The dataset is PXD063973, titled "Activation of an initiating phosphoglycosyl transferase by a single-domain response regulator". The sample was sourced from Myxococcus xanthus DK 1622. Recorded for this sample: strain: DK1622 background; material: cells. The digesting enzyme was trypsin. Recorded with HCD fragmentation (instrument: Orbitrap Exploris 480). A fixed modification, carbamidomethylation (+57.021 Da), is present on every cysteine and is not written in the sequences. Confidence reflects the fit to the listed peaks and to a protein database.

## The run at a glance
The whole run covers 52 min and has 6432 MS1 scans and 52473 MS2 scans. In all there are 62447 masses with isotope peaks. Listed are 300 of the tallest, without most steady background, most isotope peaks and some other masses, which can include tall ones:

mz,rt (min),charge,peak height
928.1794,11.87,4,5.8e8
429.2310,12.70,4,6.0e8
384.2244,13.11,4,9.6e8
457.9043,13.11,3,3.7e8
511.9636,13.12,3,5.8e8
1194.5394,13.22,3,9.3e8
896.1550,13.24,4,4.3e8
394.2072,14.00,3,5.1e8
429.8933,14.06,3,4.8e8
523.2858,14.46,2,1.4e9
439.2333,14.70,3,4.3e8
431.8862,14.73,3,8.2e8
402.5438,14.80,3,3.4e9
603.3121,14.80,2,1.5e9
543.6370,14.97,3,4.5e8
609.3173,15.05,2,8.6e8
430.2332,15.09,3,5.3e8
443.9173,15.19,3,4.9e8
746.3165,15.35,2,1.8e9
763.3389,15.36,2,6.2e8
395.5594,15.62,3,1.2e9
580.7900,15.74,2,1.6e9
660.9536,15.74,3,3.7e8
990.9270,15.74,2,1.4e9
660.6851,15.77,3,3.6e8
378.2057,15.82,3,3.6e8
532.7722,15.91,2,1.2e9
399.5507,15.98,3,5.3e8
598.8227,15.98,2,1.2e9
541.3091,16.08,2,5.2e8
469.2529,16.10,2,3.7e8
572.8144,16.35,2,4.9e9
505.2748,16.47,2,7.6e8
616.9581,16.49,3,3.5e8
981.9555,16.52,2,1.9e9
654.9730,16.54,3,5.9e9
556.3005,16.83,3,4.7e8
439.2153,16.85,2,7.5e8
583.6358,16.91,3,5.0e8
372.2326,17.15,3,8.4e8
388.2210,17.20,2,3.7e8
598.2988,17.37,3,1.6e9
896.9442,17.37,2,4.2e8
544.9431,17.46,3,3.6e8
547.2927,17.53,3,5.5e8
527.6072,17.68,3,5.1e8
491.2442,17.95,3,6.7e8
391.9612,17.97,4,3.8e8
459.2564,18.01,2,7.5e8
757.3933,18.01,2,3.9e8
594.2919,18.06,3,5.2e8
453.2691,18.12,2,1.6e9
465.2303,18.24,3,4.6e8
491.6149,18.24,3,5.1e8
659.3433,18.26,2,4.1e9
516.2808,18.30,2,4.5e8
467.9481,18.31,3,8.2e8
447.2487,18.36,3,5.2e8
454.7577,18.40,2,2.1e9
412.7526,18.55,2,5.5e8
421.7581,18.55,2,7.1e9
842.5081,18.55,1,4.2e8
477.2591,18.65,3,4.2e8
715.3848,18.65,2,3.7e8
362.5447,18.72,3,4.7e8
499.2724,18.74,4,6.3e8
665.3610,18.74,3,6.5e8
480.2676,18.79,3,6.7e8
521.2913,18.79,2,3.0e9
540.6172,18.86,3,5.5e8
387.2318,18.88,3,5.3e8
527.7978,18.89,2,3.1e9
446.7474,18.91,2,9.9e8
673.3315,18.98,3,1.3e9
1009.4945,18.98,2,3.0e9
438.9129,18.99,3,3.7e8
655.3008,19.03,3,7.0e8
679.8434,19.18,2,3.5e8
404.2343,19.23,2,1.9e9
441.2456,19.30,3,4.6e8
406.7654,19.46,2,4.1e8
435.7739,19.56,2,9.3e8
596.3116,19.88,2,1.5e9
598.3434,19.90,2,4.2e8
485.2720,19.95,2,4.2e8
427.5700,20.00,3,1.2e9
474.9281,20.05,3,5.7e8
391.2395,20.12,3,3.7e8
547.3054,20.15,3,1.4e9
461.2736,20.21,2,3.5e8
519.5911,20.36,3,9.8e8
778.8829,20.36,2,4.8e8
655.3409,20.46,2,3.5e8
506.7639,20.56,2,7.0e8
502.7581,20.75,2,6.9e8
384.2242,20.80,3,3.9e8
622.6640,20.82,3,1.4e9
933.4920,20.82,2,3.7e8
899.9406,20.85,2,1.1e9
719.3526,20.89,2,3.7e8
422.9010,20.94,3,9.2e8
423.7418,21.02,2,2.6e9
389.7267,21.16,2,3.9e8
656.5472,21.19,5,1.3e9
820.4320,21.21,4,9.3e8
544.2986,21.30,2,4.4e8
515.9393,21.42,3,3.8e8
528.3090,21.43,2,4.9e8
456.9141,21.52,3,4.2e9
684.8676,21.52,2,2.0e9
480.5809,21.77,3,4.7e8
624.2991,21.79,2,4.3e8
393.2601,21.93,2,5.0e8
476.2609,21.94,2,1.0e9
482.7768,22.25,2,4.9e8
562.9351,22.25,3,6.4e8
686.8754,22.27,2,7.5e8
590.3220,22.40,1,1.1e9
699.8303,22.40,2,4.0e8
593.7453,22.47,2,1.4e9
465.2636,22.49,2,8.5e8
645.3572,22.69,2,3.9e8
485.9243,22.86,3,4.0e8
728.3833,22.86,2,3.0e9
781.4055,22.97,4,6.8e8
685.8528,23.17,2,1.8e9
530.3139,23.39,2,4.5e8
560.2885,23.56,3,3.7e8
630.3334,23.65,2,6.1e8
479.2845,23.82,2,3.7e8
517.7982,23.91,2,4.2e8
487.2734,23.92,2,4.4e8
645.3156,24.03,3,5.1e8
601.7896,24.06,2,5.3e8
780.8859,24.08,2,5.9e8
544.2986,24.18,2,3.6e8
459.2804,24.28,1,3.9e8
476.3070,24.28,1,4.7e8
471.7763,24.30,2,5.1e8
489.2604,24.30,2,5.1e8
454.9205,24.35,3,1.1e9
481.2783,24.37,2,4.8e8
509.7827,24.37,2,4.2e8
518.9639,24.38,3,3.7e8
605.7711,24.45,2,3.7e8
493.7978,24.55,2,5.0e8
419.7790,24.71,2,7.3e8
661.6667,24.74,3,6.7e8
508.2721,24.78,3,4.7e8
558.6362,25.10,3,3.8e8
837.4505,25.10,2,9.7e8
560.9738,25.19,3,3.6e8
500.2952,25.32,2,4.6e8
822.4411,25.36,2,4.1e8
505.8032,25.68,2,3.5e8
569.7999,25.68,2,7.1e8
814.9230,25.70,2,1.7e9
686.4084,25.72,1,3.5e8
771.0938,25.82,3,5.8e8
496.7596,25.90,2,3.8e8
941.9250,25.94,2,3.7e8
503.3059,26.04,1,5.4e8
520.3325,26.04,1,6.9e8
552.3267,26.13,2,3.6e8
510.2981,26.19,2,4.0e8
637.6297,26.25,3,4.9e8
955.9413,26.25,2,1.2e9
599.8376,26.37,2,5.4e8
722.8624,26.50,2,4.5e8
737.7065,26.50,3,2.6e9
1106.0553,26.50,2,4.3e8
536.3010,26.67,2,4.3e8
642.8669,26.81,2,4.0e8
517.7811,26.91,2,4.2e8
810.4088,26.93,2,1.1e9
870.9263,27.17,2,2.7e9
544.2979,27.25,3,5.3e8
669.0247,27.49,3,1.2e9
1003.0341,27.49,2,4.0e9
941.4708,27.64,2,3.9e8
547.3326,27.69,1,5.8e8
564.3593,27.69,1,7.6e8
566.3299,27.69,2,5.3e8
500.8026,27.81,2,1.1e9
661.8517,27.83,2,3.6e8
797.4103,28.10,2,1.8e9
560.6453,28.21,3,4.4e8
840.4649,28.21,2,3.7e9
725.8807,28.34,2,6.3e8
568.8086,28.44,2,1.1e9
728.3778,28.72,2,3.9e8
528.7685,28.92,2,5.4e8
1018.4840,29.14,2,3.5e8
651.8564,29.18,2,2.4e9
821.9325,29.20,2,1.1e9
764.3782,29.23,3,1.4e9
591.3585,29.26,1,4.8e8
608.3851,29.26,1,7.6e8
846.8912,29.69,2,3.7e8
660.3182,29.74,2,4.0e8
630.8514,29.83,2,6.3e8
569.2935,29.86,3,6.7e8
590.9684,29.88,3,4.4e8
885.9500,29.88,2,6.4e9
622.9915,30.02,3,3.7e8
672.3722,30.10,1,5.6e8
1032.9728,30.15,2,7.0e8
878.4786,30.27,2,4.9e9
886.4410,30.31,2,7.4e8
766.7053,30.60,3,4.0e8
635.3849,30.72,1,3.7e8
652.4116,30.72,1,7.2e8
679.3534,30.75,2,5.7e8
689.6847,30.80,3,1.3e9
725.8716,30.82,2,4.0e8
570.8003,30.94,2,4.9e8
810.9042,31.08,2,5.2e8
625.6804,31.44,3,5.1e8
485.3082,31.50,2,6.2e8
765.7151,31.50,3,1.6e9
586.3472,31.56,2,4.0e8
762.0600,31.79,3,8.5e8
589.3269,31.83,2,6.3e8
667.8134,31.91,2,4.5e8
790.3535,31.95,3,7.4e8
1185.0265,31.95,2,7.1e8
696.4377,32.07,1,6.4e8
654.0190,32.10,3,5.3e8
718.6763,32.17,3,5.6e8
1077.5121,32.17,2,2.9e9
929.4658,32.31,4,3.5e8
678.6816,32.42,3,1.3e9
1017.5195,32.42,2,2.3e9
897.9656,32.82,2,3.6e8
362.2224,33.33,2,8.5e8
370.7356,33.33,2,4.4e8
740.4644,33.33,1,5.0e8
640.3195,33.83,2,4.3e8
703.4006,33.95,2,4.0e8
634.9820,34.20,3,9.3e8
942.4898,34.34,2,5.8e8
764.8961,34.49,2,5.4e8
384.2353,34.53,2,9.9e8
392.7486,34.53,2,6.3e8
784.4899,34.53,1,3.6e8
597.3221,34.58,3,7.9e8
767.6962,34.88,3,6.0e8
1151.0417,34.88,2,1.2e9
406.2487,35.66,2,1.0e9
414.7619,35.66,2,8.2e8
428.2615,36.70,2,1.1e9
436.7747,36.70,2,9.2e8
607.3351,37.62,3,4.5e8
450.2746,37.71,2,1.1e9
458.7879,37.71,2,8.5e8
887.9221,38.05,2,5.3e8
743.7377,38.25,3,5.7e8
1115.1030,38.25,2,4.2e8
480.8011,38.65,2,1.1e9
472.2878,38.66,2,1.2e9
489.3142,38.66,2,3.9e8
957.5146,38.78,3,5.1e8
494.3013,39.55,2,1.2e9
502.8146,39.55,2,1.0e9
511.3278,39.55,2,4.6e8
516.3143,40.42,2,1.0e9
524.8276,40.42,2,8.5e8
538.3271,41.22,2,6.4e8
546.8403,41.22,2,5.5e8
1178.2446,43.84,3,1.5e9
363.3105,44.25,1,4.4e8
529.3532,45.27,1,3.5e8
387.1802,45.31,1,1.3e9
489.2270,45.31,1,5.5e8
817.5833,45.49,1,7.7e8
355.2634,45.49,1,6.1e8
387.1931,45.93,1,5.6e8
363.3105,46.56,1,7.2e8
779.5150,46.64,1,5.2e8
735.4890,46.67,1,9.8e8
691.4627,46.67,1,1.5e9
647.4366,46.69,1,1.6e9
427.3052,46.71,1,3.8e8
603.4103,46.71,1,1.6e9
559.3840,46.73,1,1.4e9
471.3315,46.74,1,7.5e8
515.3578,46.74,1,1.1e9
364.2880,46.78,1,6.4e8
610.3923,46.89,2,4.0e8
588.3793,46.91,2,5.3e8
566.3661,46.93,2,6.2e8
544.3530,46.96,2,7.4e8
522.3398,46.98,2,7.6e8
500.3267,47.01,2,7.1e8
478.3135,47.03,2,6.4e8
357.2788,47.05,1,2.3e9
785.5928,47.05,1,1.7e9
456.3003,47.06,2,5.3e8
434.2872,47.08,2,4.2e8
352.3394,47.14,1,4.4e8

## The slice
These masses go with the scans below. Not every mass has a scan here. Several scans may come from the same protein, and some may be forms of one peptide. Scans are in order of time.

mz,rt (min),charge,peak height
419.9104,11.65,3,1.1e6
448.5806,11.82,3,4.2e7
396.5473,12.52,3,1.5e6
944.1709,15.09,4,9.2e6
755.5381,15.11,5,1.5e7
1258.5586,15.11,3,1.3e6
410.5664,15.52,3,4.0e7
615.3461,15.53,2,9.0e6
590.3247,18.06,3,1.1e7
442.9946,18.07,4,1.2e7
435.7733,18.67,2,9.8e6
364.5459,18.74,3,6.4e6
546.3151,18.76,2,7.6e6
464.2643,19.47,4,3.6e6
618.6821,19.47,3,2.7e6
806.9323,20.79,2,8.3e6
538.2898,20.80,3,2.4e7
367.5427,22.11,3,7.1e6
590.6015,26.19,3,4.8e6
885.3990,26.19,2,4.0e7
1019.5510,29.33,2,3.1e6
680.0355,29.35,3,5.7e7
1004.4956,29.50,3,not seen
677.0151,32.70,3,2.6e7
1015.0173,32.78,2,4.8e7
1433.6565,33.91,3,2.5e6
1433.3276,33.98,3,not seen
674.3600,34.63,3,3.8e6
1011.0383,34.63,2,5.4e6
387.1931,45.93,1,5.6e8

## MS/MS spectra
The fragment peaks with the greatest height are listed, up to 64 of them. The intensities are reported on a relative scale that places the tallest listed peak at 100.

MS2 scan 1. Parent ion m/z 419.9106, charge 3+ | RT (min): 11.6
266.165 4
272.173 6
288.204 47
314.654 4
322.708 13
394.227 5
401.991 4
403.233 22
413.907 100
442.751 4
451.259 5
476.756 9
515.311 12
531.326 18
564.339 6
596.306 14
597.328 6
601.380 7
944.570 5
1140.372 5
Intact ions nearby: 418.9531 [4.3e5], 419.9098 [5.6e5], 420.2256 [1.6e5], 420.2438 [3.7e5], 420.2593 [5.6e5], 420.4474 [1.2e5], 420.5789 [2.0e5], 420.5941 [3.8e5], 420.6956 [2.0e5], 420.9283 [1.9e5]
Peptide matches:
1) EVKQEIKDLR, 99%
Marked peaks: 266.165 = y4²⁺, 288.204 = y2, 322.708 = y5²⁺, 403.233 = y3, 413.907 = precursor-H2O³⁺, 442.751 = y7-NH3²⁺, 451.259 = y7²⁺, 476.756 = b8-H2O²⁺, 515.311 = y8²⁺, 531.326 = y4, 596.306 = b5-H2O

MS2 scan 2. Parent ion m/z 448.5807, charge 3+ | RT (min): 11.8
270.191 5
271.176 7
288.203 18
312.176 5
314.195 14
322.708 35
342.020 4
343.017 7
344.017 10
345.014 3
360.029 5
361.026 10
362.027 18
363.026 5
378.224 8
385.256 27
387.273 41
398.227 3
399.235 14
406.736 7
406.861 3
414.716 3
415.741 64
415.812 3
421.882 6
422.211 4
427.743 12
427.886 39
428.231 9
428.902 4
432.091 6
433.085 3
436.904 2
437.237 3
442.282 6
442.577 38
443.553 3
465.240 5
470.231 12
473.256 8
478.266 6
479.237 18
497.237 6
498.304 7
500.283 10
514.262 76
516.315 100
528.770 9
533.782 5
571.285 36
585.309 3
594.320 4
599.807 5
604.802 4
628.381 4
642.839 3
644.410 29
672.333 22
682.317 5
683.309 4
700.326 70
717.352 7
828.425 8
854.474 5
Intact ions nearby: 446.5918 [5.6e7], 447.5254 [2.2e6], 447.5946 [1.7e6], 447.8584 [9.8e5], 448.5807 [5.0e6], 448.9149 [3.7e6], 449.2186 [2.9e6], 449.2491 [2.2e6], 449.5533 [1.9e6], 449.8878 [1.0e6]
Peptide matches:
1) RIEDGEKEVLR, 99%
Marked peaks: 270.191 = b2, 271.176 = y2-NH3, 288.203 = y2, 314.195 = y5-NH3²⁺, 322.708 = y5²⁺, 378.224 = y6-H2O²⁺, 387.273 = y3, 399.235 = b3, 406.736 = y7-H2O²⁺, 414.716 = b7²⁺, 415.741 = y7²⁺, 442.577 = precursor-H2O³⁺, 470.231 = b8-H2O²⁺, 473.256 = y8²⁺, 479.237 = b8²⁺, 497.237 = b4-NH3, 498.304 = y4-H2O, 514.262 = b4, 516.315 = y4, 528.770 = b9²⁺, 571.285 = b5, 585.309 = b10²⁺, 594.320 = y10²⁺, 644.410 = y5, 672.333 = a6, 682.317 = b6-H2O, 700.326 = b6, 828.425 = b7
Likely interfering peptide: M(+15.99)DQTPEKDPLR, 3+, precursor 449.22. Ions: 385.256 = y3, 500.283 = y4, 628.381 = y5, 854.474 = y7

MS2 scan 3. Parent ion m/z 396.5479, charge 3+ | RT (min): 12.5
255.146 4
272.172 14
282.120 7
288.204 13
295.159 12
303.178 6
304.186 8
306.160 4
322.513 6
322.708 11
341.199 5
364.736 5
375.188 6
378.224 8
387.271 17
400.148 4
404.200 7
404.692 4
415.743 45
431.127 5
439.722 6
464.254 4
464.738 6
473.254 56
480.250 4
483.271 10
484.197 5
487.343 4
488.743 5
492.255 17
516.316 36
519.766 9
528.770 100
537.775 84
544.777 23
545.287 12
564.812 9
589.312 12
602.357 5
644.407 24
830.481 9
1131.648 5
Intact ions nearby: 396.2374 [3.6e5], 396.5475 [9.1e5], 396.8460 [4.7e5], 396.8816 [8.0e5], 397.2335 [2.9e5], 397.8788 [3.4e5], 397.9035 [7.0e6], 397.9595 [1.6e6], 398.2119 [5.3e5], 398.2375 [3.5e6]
Relative to scan 2, this peptide measures about 156.10 Da lighter. The peaks in common include that scan's y2, y3, y4, y5, y5²⁺, y7²⁺ and y8²⁺.
Peptide matches:
1) IEDGEKEVLR, 99%
Marked peaks: 288.204 = y2, 322.708 = y5²⁺, 378.224 = y6-H2O²⁺, 387.271 = y3, 415.743 = y7²⁺, 464.254 = y8-H2O²⁺, 464.738 = y8-NH3²⁺, 473.254 = y8²⁺, 516.316 = y4, 528.770 = y9-H2O²⁺, 537.775 = y9²⁺, 644.407 = y5, 830.481 = y7

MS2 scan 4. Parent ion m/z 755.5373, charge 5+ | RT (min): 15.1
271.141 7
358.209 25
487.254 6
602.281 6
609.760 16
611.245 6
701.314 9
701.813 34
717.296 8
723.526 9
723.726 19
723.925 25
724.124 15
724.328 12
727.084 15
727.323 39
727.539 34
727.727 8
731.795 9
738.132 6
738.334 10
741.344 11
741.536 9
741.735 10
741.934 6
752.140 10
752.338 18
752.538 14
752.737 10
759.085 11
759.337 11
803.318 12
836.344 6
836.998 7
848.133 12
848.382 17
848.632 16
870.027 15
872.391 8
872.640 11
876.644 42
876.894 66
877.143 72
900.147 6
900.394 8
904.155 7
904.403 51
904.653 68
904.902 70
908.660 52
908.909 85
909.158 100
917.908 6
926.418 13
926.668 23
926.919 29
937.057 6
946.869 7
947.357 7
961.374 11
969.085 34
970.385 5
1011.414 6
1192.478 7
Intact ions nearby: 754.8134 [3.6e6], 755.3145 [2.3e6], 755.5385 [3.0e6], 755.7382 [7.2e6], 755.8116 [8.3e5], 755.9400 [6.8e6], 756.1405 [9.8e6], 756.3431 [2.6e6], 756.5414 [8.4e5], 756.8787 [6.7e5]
Peptide matches:
1) AAQNNEIKPTVTVEEEKEDADEDEKDEDDEPGGK, 90%
Marked peaks: 271.141 = b3, 358.209 = y4, 487.254 = y5, 602.281 = y6, 609.760 = y11²⁺, 611.245 = b6-NH3, 717.296 = y7, 724.328 = b7-NH3, 731.795 = y13²⁺, 741.344 = b7, 752.140 = precursor-NH3⁵⁺, 752.338 = precursor-NH3⁵⁺+i, 752.538 = precursor-NH3⁵⁺+2i, 752.737 = precursor-NH3⁵⁺+3i, 803.318 = y21³⁺, 836.344 = y22³⁺, 870.027 = y23³⁺, 946.869 = y17²⁺, 961.374 = y9, 969.085 = y26³⁺

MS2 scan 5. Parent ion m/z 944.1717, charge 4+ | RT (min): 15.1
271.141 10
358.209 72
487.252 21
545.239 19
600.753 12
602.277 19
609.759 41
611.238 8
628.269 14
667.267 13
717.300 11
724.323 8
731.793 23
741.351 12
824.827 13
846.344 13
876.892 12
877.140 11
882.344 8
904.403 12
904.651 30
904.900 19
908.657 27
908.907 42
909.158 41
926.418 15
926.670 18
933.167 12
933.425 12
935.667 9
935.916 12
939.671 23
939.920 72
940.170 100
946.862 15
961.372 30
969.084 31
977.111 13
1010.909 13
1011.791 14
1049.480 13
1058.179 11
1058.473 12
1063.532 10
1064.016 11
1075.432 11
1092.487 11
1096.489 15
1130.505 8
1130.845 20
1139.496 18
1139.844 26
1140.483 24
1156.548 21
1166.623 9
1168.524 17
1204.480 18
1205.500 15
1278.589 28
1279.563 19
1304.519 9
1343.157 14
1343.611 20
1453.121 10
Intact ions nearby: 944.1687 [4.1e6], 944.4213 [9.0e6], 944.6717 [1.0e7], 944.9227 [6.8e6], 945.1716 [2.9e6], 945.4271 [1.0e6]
Same neutral mass as scan 4, at another charge and at about the same time. Recurring here: that scan's y5, y6, y7, y9, y11²⁺, y13²⁺, y17²⁺ and y26³⁺.
Peptide matches:
1) AAQNNEIKPTVTVEEEKEDADEDEKDEDDEPGGK, 99%
Marked peaks: 271.141 = b3, 358.209 = y4, 487.252 = y5, 545.239 = y10²⁺, 600.753 = y11-H2O²⁺, 602.277 = y6, 609.759 = y11²⁺, 611.238 = b6-NH3, 628.269 = b6, 667.267 = y12²⁺, 717.300 = y7, 724.323 = b7-NH3, 731.793 = y13²⁺, 741.351 = b7, 824.827 = y15²⁺, 846.344 = y8, 882.344 = y16²⁺, 908.657 = y32⁴⁺, 908.907 = y32⁴⁺+i, 909.158 = y32⁴⁺+2i, 926.418 = y33⁴⁺, 926.670 = y33⁴⁺+i, 939.671 = precursor-H2O⁴⁺, 939.920 = precursor-NH3⁴⁺, 940.170 = precursor-NH3⁴⁺+i, 946.862 = y17²⁺, 961.372 = y9, 969.084 = y26³⁺, 1010.909 = y18²⁺, 1011.791 = y27³⁺, 1049.480 = y28³⁺, 1063.532 = b19²⁺, 1075.432 = y19²⁺, 1092.487 = y29³⁺, 1096.489 = b29³⁺, 1130.505 = y30³⁺, 1130.845 = y30³⁺+i, 1139.496 = b30³⁺, 1156.548 = b21²⁺, 1166.623 = b11, 1168.524 = y31³⁺, 1204.480 = y21²⁺, 1278.589 = b23²⁺, 1304.519 = y23²⁺, 1453.121 = y26²⁺

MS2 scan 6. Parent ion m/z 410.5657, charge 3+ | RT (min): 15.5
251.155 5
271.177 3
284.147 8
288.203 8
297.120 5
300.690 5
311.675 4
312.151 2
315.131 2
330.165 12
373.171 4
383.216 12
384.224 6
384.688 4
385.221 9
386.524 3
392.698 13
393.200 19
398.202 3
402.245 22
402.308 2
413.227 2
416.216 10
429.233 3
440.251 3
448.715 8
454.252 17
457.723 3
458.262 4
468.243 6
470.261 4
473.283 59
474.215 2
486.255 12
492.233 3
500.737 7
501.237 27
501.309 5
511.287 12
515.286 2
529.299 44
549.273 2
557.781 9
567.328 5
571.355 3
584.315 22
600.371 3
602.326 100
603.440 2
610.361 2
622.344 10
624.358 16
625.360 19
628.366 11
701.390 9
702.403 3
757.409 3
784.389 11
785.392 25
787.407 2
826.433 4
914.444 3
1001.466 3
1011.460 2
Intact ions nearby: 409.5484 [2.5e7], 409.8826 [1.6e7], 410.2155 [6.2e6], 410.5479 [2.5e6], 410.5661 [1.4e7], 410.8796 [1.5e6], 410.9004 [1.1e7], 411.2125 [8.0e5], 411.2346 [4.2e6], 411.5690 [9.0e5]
Peptide matches:
1) AKSELVEANLR, 99%
Marked peaks: 271.177 = y2-NH3, 288.203 = y2, 297.120 = EAN-H2O internal, 315.131 = EAN internal, 330.165 = SEL internal, 385.221 = y3-NH3, 398.202 = b4-H2O, 402.245 = y3, 416.216 = b4, 429.233 = SELV internal, 458.262 = KSEL internal, 473.283 = y4, 511.287 = b5-H2O, 529.299 = b5, 584.315 = y5-H2O, 600.371 = a6, 602.326 = y5, 610.361 = b6-H2O, 628.366 = b6, 701.390 = y6, 757.409 = b7
Likely interfering peptide: LLSECGLAHAR, 3+, precursor 409.55. Ions: 383.216 = y3, 454.252 = y4, 624.358 = y6, 784.389 = y7

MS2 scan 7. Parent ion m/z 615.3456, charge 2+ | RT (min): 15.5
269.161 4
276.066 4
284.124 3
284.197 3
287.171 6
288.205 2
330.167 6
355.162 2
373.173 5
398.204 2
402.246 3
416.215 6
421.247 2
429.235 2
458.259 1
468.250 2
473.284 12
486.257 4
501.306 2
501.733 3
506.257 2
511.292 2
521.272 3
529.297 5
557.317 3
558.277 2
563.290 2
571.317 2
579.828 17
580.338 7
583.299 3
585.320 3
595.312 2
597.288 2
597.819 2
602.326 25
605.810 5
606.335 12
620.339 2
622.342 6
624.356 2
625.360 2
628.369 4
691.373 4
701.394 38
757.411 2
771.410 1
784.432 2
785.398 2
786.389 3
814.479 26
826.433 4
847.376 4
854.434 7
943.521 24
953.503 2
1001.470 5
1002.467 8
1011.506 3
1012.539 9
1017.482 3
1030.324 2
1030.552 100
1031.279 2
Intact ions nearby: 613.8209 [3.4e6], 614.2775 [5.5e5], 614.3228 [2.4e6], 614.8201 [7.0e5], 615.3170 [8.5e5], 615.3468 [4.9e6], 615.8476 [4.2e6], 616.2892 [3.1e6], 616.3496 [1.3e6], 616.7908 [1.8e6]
The same neutral mass as scan 6, in a different charge state and at about the same time. Recurring here: scan 6's b5, b6, b7, y2, y3, y4, y5 and y6.
Peptide matches:
1) AKSELVEANLR, 99%
Marked peaks: 269.161 = b3-H2O, 287.171 = b3, 288.205 = y2, 330.167 = SEL internal, 398.204 = b4-H2O, 402.246 = y3, 416.215 = b4, 429.235 = SELV internal, 458.259 = KSEL internal, 473.284 = y4, 501.306 = a5, 511.292 = b5-H2O, 529.297 = b5, 571.317 = y10-NH3²⁺, 579.828 = y10²⁺, 602.326 = y5, 606.335 = precursor-H2O²⁺, 628.369 = b6, 701.394 = y6, 757.411 = b7, 814.479 = y7, 943.521 = y8, 1012.539 = y9-H2O, 1030.552 = y9

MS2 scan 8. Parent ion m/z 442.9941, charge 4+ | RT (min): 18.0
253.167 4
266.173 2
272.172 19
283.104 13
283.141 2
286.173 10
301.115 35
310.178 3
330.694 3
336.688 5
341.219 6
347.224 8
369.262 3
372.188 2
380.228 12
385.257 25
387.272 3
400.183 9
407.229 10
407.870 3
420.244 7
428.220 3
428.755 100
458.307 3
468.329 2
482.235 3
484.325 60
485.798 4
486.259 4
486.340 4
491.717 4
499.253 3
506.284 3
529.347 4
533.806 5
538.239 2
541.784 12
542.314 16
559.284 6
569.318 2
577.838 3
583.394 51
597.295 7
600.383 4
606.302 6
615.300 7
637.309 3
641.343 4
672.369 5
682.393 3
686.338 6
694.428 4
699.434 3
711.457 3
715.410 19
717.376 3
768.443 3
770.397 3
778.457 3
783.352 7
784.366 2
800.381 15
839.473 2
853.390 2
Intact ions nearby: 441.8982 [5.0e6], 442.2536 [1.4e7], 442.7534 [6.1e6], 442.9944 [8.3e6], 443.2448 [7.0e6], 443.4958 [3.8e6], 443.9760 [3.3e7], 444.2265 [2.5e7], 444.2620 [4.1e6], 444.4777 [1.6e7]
Peptide matches:
1) KVEEEANLPVESLRR, 99%
Marked peaks: 266.173 = y4²⁺, 286.173 = y7³⁺, 330.694 = y5²⁺, 380.228 = y6²⁺, 420.244 = y7-NH3²⁺, 428.755 = y7²⁺, 486.259 = b4, 533.806 = y9-NH3²⁺, 542.314 = y9²⁺, 577.838 = y10²⁺, 597.295 = b5-H2O, 615.300 = b5, 682.393 = PVESLR internal, 686.338 = b6, 783.352 = b7-NH3, 800.381 = b7, 839.473 = y7-NH3

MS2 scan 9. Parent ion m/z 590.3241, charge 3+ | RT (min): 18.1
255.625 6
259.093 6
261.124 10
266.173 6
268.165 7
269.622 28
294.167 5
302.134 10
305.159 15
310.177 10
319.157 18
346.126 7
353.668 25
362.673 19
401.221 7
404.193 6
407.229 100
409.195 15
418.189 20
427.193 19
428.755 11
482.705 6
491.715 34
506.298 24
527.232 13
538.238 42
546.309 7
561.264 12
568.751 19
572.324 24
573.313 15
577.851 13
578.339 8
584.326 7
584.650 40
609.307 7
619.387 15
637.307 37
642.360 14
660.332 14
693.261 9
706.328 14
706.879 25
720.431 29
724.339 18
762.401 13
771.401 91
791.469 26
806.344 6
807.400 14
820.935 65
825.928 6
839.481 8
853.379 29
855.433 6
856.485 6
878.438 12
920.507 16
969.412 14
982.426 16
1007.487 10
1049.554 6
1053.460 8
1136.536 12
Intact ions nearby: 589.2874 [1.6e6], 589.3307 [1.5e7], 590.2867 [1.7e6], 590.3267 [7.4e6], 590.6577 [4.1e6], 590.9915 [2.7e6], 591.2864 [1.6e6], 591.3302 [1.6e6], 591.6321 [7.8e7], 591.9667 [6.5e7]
Peptide matches:
1) KVEEEANLPVESLRR, 90%
Marked peaks: 266.173 = y4²⁺, 428.755 = y7²⁺, 584.326 = precursor-H2O³⁺, 584.650 = precursor-NH3³⁺, 642.360 = y11²⁺, 706.879 = y12²⁺, 762.401 = y13-H2O²⁺, 771.401 = y13²⁺, 820.935 = y14²⁺, 839.481 = y7-NH3

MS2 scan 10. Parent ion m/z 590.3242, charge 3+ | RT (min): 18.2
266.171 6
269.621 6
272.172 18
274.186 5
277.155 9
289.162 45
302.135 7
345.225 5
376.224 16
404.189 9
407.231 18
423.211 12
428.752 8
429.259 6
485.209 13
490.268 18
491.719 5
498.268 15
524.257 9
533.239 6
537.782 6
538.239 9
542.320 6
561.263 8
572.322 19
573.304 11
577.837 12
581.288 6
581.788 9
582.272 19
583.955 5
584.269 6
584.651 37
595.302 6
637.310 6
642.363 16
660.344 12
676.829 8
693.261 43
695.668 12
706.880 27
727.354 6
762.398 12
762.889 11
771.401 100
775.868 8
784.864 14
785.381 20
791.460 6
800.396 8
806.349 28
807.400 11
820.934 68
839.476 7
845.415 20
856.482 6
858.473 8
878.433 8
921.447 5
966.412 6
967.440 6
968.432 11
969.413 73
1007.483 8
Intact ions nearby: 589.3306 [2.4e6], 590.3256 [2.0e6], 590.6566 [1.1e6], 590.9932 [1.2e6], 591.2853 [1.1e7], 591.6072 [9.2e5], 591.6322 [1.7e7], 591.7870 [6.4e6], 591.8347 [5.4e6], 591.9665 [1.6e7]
The same precursor as scan 9 and at about the same time. The peaks in common include that scan's y4²⁺, y7²⁺, y11²⁺, y12²⁺, y13²⁺ and y14²⁺.
Peptide matches:
1) KVEEEANLPVESLRR, 99%
Marked peaks: 266.171 = y4²⁺, 428.752 = y7²⁺, 542.320 = y9²⁺, 577.837 = y10²⁺, 584.651 = precursor-NH3³⁺, 642.363 = y11²⁺, 706.880 = y12²⁺, 762.398 = y13-H2O²⁺, 762.889 = y13-NH3²⁺, 771.401 = y13²⁺, 820.934 = y14²⁺, 839.476 = y7-NH3

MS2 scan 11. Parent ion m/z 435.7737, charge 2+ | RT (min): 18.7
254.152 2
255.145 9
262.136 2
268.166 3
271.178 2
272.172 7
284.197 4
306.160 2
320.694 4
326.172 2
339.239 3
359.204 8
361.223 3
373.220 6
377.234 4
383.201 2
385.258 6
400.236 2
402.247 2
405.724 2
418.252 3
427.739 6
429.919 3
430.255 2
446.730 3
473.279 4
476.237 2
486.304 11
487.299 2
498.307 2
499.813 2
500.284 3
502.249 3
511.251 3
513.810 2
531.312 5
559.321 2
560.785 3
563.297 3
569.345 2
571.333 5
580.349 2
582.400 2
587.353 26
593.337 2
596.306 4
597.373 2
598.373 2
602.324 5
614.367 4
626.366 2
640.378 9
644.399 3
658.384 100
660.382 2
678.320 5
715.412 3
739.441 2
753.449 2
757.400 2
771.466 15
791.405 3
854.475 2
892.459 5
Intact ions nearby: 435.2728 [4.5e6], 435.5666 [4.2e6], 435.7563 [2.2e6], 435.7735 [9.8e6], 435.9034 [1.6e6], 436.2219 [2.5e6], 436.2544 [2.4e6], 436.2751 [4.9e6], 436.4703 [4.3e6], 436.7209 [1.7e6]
Peptide matches:
1) VLATLTPR, 99%
Marked peaks: 255.145 = y2-NH3, 272.172 = y2, 284.197 = b3, 320.694 = y6-H2O²⁺, 373.220 = y3, 377.234 = y7-H2O²⁺, 486.304 = y4, 569.345 = y5-H2O, 587.353 = y5, 640.378 = y6-H2O, 658.384 = y6, 771.466 = y7
Likely interfering peptide: IAVETIDKEMR, 3+, precursor 435.57. Ions: 306.160 = y2, 563.297 = y4, 678.320 = y5, 791.405 = y6, 892.459 = y7

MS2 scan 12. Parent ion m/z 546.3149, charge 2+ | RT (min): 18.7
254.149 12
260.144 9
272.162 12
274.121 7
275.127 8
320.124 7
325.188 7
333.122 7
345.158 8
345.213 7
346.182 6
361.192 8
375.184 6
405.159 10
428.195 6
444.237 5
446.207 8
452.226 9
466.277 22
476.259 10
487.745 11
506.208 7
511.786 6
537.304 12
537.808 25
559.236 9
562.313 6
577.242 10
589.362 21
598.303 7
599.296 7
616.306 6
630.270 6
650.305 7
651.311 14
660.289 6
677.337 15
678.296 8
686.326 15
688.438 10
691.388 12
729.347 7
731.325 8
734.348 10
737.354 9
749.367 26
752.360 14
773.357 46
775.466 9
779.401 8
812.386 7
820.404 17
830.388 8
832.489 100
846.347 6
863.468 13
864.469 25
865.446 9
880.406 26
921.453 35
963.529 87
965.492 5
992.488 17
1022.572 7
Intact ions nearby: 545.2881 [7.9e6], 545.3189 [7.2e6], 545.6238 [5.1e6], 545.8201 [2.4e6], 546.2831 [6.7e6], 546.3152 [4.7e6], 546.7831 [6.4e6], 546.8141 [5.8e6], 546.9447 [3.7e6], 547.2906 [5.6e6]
Peptide matches:
1) KMGSVSLLTR, 99%
Marked peaks: 260.144 = b2, 537.304 = precursor-H2O²⁺, 537.808 = precursor-NH3²⁺, 589.362 = y5, 688.438 = y6, 775.466 = y7, 832.489 = y8, 963.529 = y9

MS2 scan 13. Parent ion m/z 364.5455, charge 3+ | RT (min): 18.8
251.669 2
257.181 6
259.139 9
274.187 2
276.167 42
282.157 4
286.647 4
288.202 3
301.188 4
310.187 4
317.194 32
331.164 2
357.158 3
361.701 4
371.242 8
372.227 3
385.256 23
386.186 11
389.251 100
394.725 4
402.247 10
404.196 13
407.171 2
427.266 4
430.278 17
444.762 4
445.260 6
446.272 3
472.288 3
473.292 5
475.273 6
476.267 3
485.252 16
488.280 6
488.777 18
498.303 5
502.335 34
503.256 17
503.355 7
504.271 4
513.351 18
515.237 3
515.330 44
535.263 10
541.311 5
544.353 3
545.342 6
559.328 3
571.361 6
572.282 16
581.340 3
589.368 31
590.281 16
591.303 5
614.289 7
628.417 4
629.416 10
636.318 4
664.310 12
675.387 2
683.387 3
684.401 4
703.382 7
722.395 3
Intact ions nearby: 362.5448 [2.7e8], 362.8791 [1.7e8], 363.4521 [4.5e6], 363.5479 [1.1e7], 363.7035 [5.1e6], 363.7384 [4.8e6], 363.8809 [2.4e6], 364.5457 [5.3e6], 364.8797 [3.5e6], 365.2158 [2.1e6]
Peptide matches:
1) KMGSVSLLTR, 99%
Marked peaks: 251.669 = y4²⁺, 259.139 = y2-NH3, 276.167 = y2, 286.647 = b6-H2O²⁺, 371.242 = y3-H2O, 372.227 = y3-NH3, 386.186 = b4-H2O, 389.251 = y3, 404.196 = b4, 485.252 = b5-H2O, 502.335 = y4, 571.361 = y5-H2O, 572.282 = b6-H2O, 589.368 = y5, 675.387 = a7, 703.382 = b7
Likely interfering peptide: KWGYELAAR, 3+, precursor 365.20. Ions: 317.194 = y3, 430.278 = y4, 535.263 = b4, 664.310 = b5

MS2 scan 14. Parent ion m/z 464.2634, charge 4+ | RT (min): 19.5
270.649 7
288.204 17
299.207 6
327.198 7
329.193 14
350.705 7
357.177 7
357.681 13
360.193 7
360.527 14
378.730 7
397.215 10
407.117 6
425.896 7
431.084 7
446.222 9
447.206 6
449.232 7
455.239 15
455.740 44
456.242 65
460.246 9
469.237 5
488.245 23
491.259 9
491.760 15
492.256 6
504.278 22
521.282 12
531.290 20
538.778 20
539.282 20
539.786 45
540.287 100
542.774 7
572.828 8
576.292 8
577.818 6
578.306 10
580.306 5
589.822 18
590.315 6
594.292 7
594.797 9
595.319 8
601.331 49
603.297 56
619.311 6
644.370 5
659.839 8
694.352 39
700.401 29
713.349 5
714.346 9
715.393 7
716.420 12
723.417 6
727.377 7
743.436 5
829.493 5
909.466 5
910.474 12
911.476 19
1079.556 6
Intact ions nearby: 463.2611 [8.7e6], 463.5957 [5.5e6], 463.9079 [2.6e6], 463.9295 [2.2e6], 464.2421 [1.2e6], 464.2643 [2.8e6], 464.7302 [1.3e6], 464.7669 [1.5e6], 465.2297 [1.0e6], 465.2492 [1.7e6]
Peptide matches:
1) IKKVEEEANLPVESLR, 90%
Marked peaks: 288.204 = y2, 350.705 = y6²⁺, 504.278 = y4, 521.282 = b9²⁺, 700.401 = y6

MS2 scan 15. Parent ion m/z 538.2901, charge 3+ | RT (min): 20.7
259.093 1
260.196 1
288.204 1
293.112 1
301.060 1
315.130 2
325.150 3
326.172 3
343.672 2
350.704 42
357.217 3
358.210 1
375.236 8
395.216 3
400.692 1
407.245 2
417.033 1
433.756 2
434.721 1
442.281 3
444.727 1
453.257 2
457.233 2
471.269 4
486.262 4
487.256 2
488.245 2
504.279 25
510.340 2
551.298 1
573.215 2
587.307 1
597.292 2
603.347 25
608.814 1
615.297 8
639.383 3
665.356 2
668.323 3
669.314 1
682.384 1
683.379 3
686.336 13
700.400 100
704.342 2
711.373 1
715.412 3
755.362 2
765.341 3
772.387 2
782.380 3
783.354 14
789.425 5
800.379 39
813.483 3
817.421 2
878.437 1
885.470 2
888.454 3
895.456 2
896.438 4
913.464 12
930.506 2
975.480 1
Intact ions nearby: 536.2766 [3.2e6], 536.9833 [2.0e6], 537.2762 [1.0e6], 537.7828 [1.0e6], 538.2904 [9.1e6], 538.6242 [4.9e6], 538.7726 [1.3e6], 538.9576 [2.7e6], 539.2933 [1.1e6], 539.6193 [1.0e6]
Relative to scan 8, this peptide measures about 156.10 Da lighter. Recurring here: scan 8's b5, b6 and b7. Shifted by that mass, divided by the ion's charge: that scan's y7²⁺ to 350.704 (y6²⁺ here).
Peptide matches:
1) KVEEEANLPVESLR, 99%
Marked peaks: 259.093 = EE internal, 288.204 = y2, 315.130 = EAN internal, 326.172 = PVE internal, 343.672 = b6²⁺, 350.704 = y6²⁺, 357.217 = b3, 358.210 = y3-NH3, 375.236 = y3, 400.692 = b7²⁺, 407.245 = y7²⁺, 457.233 = b8²⁺, 487.256 = y4-NH3, 504.279 = y4, 587.307 = a5, 597.292 = b5-H2O, 603.347 = y5, 615.297 = b5, 668.323 = b6-H2O, 669.314 = b6-NH3, 682.384 = y6-H2O, 683.379 = y6-NH3, 686.336 = b6, 700.400 = y6, 772.387 = a7, 783.354 = b7-NH3, 800.379 = b7, 813.483 = y7, 885.470 = a8, 895.456 = b8-H2O, 896.438 = b8-NH3, 913.464 = b8

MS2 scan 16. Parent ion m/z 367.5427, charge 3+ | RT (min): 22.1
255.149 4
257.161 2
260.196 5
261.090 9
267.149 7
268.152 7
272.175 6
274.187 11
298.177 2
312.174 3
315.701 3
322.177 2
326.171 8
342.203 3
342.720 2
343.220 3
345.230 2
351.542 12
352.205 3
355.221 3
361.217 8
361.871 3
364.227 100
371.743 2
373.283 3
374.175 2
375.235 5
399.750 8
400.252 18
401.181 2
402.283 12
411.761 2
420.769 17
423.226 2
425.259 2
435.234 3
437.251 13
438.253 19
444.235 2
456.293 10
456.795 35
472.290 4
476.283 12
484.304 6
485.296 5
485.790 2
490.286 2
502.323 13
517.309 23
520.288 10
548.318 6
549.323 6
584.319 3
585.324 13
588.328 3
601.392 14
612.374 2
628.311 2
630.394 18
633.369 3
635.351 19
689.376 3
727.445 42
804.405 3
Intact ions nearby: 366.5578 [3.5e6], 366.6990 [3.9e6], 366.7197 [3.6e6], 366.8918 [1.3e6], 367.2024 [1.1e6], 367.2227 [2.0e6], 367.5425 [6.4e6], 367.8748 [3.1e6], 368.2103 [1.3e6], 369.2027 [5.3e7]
Peptide matches:
1) MELPLDKVR, 99%
Marked peaks: 257.161 = y2-NH3, 261.090 = b2, 274.187 = y2, 315.701 = y5²⁺, 326.171 = PLD internal, 355.221 = y6-H2O²⁺, 361.871 = precursor-NH3³⁺, 364.227 = y6²⁺, 374.175 = b3, 402.283 = y3, 411.761 = y7-H2O²⁺, 420.769 = y7²⁺, 476.283 = y8-H2O²⁺, 517.309 = y4, 630.394 = y5, 727.445 = y6

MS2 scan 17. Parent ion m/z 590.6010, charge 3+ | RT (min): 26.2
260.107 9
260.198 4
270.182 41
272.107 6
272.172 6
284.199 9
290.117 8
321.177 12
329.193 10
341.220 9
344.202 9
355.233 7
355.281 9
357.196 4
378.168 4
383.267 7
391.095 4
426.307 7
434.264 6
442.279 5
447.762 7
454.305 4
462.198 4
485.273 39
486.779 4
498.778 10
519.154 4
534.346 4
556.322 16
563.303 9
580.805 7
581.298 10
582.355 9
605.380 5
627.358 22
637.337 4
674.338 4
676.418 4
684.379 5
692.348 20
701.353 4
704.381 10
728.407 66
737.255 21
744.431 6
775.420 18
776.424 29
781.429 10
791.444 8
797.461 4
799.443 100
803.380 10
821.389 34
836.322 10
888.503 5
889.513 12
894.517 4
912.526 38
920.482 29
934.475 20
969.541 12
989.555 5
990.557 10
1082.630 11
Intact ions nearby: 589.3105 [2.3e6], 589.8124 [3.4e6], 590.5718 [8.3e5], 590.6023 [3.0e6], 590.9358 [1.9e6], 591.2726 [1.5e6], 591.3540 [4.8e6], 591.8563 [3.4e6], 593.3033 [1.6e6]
Peptide matches:
1) FAQDCDVLEEELSSK, 99%
Marked peaks: 321.177 = y3, 434.264 = y4, 462.198 = b4, 563.303 = y5, 674.338 = y6-H2O, 692.348 = y6, 737.255 = b6, 803.380 = y7-H2O, 821.389 = y7, 836.322 = b7, 934.475 = y8
Likely interfering peptide: GMTLADVETLK, 2+, precursor 589.31. Ions: 260.198 = y2, 290.117 = b3, 704.381 = y6, 775.420 = y7, 888.503 = y8, 989.555 = y9

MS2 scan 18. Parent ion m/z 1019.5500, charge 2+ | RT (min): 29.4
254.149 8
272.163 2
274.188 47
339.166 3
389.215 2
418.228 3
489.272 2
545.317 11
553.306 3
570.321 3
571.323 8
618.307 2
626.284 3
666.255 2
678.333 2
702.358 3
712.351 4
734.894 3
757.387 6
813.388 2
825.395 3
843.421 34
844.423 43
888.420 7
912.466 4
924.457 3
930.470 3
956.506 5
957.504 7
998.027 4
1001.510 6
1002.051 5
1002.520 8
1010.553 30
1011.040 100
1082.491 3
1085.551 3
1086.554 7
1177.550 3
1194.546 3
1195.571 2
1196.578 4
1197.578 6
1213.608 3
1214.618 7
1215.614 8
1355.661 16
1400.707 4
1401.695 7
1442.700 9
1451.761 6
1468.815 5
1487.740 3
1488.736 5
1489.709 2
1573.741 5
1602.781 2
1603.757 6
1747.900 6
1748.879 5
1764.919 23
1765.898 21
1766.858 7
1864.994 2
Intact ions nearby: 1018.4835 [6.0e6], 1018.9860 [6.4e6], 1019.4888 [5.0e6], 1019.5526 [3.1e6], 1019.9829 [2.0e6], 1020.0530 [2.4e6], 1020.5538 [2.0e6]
Peptide matches:
1) QLNLTPEQLEVLDRDVR, 90%
Marked peaks: 274.188 = y2, 339.166 = b3-NH3, 389.215 = y3, 545.317 = y4, 570.321 = b5, 734.894 = y12²⁺, 1010.553 = precursor-H2O²⁺, 1011.040 = precursor-NH3²⁺, 1451.761 = y12-NH3, 1747.900 = b15-NH3, 1764.919 = b15
Likely interfering peptide: GTLYDSWQEIPGAEAAEAK, 2+, precursor 1018.48. Ions: 272.163 = b3, 418.228 = y4, 489.272 = y5, 618.307 = y6, 843.421 = y9, 956.506 = y10, 1085.551 = y11, 1213.608 = y12

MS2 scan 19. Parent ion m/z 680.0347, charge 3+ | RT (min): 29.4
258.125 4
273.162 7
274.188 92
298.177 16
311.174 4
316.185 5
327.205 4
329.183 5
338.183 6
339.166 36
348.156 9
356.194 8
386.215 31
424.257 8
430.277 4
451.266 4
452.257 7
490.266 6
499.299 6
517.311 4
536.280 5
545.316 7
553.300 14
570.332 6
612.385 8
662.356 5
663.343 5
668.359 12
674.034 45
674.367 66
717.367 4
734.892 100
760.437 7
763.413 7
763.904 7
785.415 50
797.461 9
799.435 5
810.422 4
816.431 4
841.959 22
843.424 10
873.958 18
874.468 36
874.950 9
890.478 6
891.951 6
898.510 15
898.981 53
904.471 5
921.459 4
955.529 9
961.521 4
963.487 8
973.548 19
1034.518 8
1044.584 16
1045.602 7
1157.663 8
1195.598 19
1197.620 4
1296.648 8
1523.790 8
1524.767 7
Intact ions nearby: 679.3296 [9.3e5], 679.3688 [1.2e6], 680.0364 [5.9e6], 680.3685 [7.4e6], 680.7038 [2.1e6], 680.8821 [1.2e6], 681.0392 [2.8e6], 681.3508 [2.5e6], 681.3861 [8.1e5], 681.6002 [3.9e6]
Same neutral mass as scan 18, in a different charge state and at about the same time. Shared peaks include that scan's b5, y2, y4 and y12²⁺.
Peptide matches:
1) QLNLTPEQLEVLDRDVR, 90%
Marked peaks: 273.162 = y4²⁺, 274.188 = y2, 311.174 = NLT-H2O internal, 329.183 = NLT internal, 338.183 = b3-H2O, 339.166 = b3-NH3, 356.194 = b3, 451.266 = b4-H2O, 452.257 = b4-NH3, 545.316 = y4, 553.300 = b5-NH3, 570.332 = b5, 674.034 = precursor-H2O³⁺, 674.367 = precursor-NH3³⁺, 734.892 = y12²⁺, 785.415 = y13²⁺, 841.959 = y14²⁺, 873.958 = b15-H2O²⁺, 874.468 = b15-H2O²⁺+i, 890.478 = y15-NH3²⁺, 898.981 = y15²⁺, 955.529 = y16²⁺
Likely interfering peptide: FAELTNALIPGGR, 2+, precursor 679.87. Ions: 348.156 = b3, 386.215 = y4, 499.299 = y5, 612.385 = y6, 797.461 = y8, 898.510 = y9

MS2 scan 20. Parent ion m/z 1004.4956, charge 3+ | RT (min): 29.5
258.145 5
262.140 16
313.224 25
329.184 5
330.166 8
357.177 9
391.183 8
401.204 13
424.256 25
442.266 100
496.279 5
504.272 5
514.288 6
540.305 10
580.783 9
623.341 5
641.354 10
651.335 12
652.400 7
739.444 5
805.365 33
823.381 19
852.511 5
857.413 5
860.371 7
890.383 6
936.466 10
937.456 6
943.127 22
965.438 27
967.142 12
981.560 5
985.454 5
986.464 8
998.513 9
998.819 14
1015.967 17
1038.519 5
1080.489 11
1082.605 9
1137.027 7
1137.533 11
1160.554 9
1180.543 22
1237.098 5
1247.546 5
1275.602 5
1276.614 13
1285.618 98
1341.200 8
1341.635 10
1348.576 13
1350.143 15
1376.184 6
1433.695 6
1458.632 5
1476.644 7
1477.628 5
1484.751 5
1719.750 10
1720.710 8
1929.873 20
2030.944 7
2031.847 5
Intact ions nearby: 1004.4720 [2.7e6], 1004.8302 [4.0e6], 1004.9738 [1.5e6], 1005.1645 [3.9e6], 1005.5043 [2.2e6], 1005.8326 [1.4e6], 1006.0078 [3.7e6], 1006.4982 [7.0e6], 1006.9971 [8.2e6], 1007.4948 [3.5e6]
Peptide matches:
1) IAKEPISLETPIGEEEDSHLGDFIEDK, 99%
Marked peaks: 258.145 = KE internal, 262.140 = y2, 313.224 = b3, 329.184 = AKE internal, 330.166 = SLE internal, 391.183 = y3, 424.256 = b4-H2O, 442.266 = b4, 504.272 = y4, 540.305 = PISLE internal, 580.783 = y10²⁺, 641.354 = PISLET internal, 651.335 = y5, 652.400 = b6, 739.444 = b7, 805.365 = y7-H2O, 823.381 = y7, 852.511 = b8, 860.371 = y15²⁺, 936.466 = y8, 943.127 = y25³⁺, 965.438 = y17²⁺, 981.560 = b9, 998.819 = precursor-NH3³⁺, 1015.967 = y18²⁺, 1038.519 = b19²⁺, 1080.489 = y19²⁺, 1082.605 = b10, 1137.027 = y20²⁺, 1137.533 = y20²⁺+i, 1160.554 = y10, 1180.543 = y21²⁺, 1237.098 = y22²⁺, 1275.602 = y11, 1276.614 = y23-H2O²⁺, 1285.618 = y23²⁺, 1341.635 = y24-NH3²⁺, 1350.143 = y24²⁺, 1719.750 = y15, 1929.873 = y17, 2030.944 = y18

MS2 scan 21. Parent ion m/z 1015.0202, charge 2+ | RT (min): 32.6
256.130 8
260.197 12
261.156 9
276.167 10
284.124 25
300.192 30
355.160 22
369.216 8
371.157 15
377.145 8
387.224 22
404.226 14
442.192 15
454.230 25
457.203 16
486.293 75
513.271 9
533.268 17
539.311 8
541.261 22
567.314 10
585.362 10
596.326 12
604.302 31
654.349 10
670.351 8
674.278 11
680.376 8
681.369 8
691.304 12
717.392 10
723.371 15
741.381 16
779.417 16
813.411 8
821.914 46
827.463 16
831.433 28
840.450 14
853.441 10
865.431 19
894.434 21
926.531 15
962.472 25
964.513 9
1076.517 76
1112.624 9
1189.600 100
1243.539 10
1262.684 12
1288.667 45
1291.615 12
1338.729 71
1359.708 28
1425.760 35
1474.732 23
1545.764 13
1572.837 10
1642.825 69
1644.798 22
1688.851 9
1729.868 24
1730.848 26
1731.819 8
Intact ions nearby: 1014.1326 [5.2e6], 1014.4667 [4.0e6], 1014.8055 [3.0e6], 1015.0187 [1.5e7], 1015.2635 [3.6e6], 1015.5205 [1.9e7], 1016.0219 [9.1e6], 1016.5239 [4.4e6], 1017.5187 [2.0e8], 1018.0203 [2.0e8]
Peptide matches:
1) SLVSPADAVINMNLAEQTR, 99%
Marked peaks: 256.130 = SPA internal, 276.167 = y2, 284.124 = PAD internal, 300.192 = b3, 355.160 = PADA internal, 369.216 = b4-H2O, 371.157 = SPAD internal, 387.224 = b4, 404.226 = y3, 454.230 = PADAV internal, 533.268 = y4, 567.314 = PADAVI internal, 604.302 = y5, 717.392 = y6, 723.371 = b8-H2O, 741.381 = b8, 821.914 = y15²⁺, 831.433 = y7, 840.450 = b9, 865.431 = y16²⁺, 962.472 = y8, 1076.517 = y9, 1189.600 = y10, 1288.667 = y11, 1359.708 = y12, 1474.732 = y13, 1545.764 = y14, 1642.825 = y15, 1729.868 = y16
Likely interfering peptide: NLNDFSPESVVNQVPELK, 2+, precursor 1015.01. Ions: 260.197 = y2, 457.203 = b4, 486.293 = y4, 585.362 = y5, 691.304 = b6, 827.463 = y7, 926.531 = y8, 1338.729 = y12, 1425.760 = y13, 1572.837 = y14

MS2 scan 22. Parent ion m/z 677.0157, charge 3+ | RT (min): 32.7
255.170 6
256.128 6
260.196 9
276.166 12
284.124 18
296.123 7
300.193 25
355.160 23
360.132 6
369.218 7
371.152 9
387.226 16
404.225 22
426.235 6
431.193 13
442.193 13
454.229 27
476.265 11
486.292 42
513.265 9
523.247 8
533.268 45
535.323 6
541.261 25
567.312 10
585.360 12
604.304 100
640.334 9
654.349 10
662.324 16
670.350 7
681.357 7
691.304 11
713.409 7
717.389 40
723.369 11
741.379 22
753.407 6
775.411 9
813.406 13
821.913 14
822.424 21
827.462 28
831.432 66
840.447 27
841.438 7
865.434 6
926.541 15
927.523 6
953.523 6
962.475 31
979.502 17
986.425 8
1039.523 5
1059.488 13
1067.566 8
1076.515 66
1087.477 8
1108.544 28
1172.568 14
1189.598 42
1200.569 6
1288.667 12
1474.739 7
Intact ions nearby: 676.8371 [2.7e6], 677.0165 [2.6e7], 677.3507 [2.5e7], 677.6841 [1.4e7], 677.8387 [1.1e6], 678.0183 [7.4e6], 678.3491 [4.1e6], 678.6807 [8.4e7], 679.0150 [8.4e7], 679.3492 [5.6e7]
Same neutral mass as scan 21, in a different charge state and at about the same time. The peaks in common include that scan's y7, y8, y9, y10, y11, y13, y15²⁺ and y16²⁺.
Peptide matches:
1) SLVSPADAVINMNLAEQTR, 99%
Marked peaks: 256.128 = SPA internal, 276.166 = y2, 284.124 = PAD internal, 300.193 = b3, 355.160 = PADA internal, 360.132 = NMN internal, 369.218 = b4-H2O, 387.226 = b4, 404.225 = y3, 454.229 = PADAV internal, 533.268 = y4, 567.312 = PADAVI internal, 604.304 = y5, 717.389 = y6, 723.369 = b8-H2O, 741.379 = b8, 821.913 = y15²⁺, 831.432 = y7, 840.447 = b9, 865.434 = y16²⁺, 953.523 = b10, 962.475 = y8, 1059.488 = y9-NH3, 1067.566 = b11, 1076.515 = y9, 1172.568 = y10-NH3, 1189.598 = y10, 1288.667 = y11, 1474.739 = y13

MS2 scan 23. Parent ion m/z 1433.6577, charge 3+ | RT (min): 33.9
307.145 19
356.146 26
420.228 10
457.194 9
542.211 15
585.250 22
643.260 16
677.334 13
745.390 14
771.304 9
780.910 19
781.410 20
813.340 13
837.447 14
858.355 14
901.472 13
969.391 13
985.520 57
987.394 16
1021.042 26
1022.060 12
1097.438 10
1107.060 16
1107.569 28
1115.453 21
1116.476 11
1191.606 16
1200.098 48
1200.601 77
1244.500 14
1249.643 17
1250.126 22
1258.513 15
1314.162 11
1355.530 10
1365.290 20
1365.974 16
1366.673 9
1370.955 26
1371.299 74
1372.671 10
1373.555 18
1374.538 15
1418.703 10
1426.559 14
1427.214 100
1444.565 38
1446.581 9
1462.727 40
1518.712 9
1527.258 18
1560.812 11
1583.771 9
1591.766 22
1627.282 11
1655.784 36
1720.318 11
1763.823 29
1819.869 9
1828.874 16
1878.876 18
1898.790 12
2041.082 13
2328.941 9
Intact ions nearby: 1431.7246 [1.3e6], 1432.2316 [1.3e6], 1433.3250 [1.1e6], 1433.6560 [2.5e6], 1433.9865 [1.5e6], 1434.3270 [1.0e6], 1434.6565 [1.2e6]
Peptide matches:
1) DAPEETQSEGAEEAPEEVGEGDAPAQLAQSELNKIEQICK selected as M+2, 99%
Marked peaks: 307.145 = y2, 356.146 = PEE internal, 420.228 = y3, 457.194 = PEET internal, 542.211 = b5, 585.250 = PEETQ internal, 643.260 = b6, 677.334 = y5, 745.390 = y12²⁺, 771.304 = b7, 780.910 = y13²⁺, 781.410 = y13²⁺+i, 837.447 = y14²⁺, 858.355 = b8, 901.472 = y15²⁺, 969.391 = b9-H2O, 985.520 = y17²⁺, 987.394 = b9, 1021.042 = y18²⁺, 1097.438 = b11-H2O, 1107.060 = y20²⁺, 1107.569 = y20²⁺+i, 1115.453 = b11, 1191.606 = y22-NH3²⁺, 1200.098 = y22²⁺, 1200.601 = y22²⁺+i, 1244.500 = b12, 1249.643 = y23²⁺, 1314.162 = y24²⁺, 1355.530 = b13-H2O, 1373.555 = b13, 1418.703 = y26-NH3²⁺, 1426.559 = b14-H2O, 1427.214 = y26²⁺, 1444.565 = b14, 1462.727 = y27²⁺, 1518.712 = y28-NH3²⁺, 1527.258 = y28²⁺, 1560.812 = y13, 1591.766 = y29²⁺, 1627.282 = y30²⁺, 1655.784 = y31²⁺, 1720.318 = y32²⁺, 1763.823 = y33²⁺, 1898.790 = b18, 2041.082 = y18

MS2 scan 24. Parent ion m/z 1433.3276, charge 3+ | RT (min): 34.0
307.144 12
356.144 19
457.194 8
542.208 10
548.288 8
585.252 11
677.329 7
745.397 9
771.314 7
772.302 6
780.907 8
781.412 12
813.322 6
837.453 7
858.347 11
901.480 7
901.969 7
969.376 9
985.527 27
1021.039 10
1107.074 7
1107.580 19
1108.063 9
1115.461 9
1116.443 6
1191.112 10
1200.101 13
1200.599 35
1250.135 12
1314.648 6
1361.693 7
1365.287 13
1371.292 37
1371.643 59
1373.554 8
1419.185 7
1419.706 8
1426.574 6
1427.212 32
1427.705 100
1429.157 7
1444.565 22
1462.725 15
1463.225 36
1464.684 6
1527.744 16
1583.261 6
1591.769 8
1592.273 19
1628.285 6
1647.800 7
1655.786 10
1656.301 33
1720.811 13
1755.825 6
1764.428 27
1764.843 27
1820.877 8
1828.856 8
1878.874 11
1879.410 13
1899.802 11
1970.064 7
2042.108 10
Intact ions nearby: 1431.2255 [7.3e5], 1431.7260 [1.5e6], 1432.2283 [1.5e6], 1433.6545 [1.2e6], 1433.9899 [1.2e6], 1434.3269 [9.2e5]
Peptide matches:
1) DAPEETQSEGAEEAPEEVGEGDAPAQLAQSELNKIEQICK selected as M+1, 90%
Marked peaks: 307.144 = y2, 356.144 = PEE internal, 457.194 = PEET internal, 542.208 = b5, 548.288 = y4, 585.252 = PEETQ internal, 677.329 = y5, 745.397 = y12²⁺, 771.314 = b7, 780.907 = y13²⁺, 781.412 = y13²⁺+i, 837.453 = y14²⁺, 858.347 = b8, 901.480 = y15²⁺, 969.376 = b9-H2O, 985.527 = y17²⁺, 1021.039 = y18²⁺, 1107.074 = y20²⁺, 1107.580 = y20²⁺+i, 1115.461 = b11, 1191.112 = y22-H2O²⁺, 1200.101 = y22²⁺, 1200.599 = y22²⁺+i, 1361.693 = y11, 1373.554 = b13, 1426.574 = b14-H2O, 1427.212 = y26²⁺, 1427.705 = y26²⁺+i, 1444.565 = b14, 1462.725 = y27²⁺, 1463.225 = y27²⁺+i, 1583.261 = y29-NH3²⁺, 1591.769 = y29²⁺, 1592.273 = y29²⁺+i, 1655.786 = y31²⁺, 1656.301 = y31²⁺+i, 1970.064 = y17

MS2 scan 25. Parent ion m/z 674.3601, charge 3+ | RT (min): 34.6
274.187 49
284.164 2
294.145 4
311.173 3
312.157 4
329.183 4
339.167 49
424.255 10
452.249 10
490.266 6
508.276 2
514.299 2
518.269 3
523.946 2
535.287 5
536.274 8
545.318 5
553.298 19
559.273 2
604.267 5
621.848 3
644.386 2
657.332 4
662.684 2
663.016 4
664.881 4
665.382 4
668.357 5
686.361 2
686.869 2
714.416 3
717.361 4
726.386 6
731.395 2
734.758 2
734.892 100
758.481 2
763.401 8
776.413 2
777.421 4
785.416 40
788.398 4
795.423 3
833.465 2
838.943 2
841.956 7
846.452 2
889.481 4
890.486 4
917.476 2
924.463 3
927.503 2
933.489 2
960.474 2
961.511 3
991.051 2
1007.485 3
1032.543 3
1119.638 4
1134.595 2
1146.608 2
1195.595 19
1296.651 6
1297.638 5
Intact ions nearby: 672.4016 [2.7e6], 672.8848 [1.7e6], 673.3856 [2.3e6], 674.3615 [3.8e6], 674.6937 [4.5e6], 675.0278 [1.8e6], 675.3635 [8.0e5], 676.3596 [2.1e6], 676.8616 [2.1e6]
Compared with scan 19, this peptide measures about 17.02 Da lighter. Recurring here: that scan's y2, y4, y12²⁺, y13²⁺ and y14²⁺. Moved by the same mass: that scan's b3 to 339.167, b5 to 553.298.
Peptide matches:
1) (-17.03)-QLNLTPEQLEVLDRDVR, 90%
Marked peaks: 274.187 = y2, 311.173 = a3, 329.183 = NLT internal, 339.167 = b3, 424.255 = a4, 452.249 = b4, 535.287 = b5-H2O, 536.274 = b5-NH3, 545.318 = y4, 553.298 = b5, 621.848 = y10²⁺, 668.357 = precursor-H2O³⁺, 686.361 = y11²⁺, 686.869 = y11²⁺+i, 734.892 = y12²⁺, 776.413 = y13-H2O²⁺, 785.416 = y13²⁺, 841.956 = y14²⁺

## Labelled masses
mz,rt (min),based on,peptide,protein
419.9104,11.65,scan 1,EVKQEIKDLR,rpoD
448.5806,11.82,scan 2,RIEDGEKEVLR,rpoD
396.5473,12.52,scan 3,IEDGEKEVLR,rpoD
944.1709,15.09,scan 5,AAQNNEIKPTVTVEEEKEDADEDEKDEDDEPGGK,rpoD
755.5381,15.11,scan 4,AAQNNEIKPTVTVEEEKEDADEDEKDEDDEPGGK,rpoD
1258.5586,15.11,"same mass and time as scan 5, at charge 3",AAQNNEIKPTVTVEEEKEDADEDEKDEDDEPGGK,rpoD
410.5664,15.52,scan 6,AKSELVEANLR,rpoD
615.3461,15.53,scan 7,AKSELVEANLR,rpoD
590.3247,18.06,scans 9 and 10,KVEEEANLPVESLRR,rpoD
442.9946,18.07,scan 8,KVEEEANLPVESLRR,rpoD
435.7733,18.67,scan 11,VLATLTPR,rpoD
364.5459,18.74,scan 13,KMGSVSLLTR,rpoD
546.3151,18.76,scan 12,KMGSVSLLTR,rpoD
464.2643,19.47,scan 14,IKKVEEEANLPVESLR,rpoD
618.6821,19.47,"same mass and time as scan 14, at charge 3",IKKVEEEANLPVESLR,rpoD
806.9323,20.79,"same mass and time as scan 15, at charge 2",KVEEEANLPVESLR,rpoD
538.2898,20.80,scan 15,KVEEEANLPVESLR,rpoD
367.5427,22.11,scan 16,MELPLDKVR,rpoD
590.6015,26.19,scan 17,FAQDCDVLEEELSSK,rpoD
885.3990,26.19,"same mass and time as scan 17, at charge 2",FAQDCDVLEEELSSK,rpoD
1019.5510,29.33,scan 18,QLNLTPEQLEVLDRDVR,rpoD
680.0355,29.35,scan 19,QLNLTPEQLEVLDRDVR,rpoD
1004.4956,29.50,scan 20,IAKEPISLETPIGEEEDSHLGDFIEDK,rpoD
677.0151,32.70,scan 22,SLVSPADAVINMNLAEQTR,rpoD
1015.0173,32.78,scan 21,SLVSPADAVINMNLAEQTR,rpoD
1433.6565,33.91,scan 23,DAPEETQSEGAEEAPEEVGEGDAPAQLAQSELNKIEQICK selected as M+2,rpoD
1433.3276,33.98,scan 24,DAPEETQSEGAEEAPEEVGEGDAPAQLAQSELNKIEQICK selected as M+1,rpoD
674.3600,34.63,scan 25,(-17.03)-QLNLTPEQLEVLDRDVR,rpoD
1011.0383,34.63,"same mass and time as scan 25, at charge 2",(-17.03)-QLNLTPEQLEVLDRDVR,rpoD
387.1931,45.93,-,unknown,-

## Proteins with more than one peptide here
- Scans 1, 2, 3, 4, 5, 6, 7, 8, 9, 10, 11, 12, 13, 14, 15, 16, 17, 18, 19, 20, 21, 22, 23, 24 and 25: 16 peptides of RNA polymerase sigma factor RpoD (rpoD, P17531). These scans cover residues 161-194, 205-214, 223-233, 265-304, 312-326, 336-345, 417-433, 439-455, 470-480, 582-590, 595-640 and 642-649 of its 708 residues.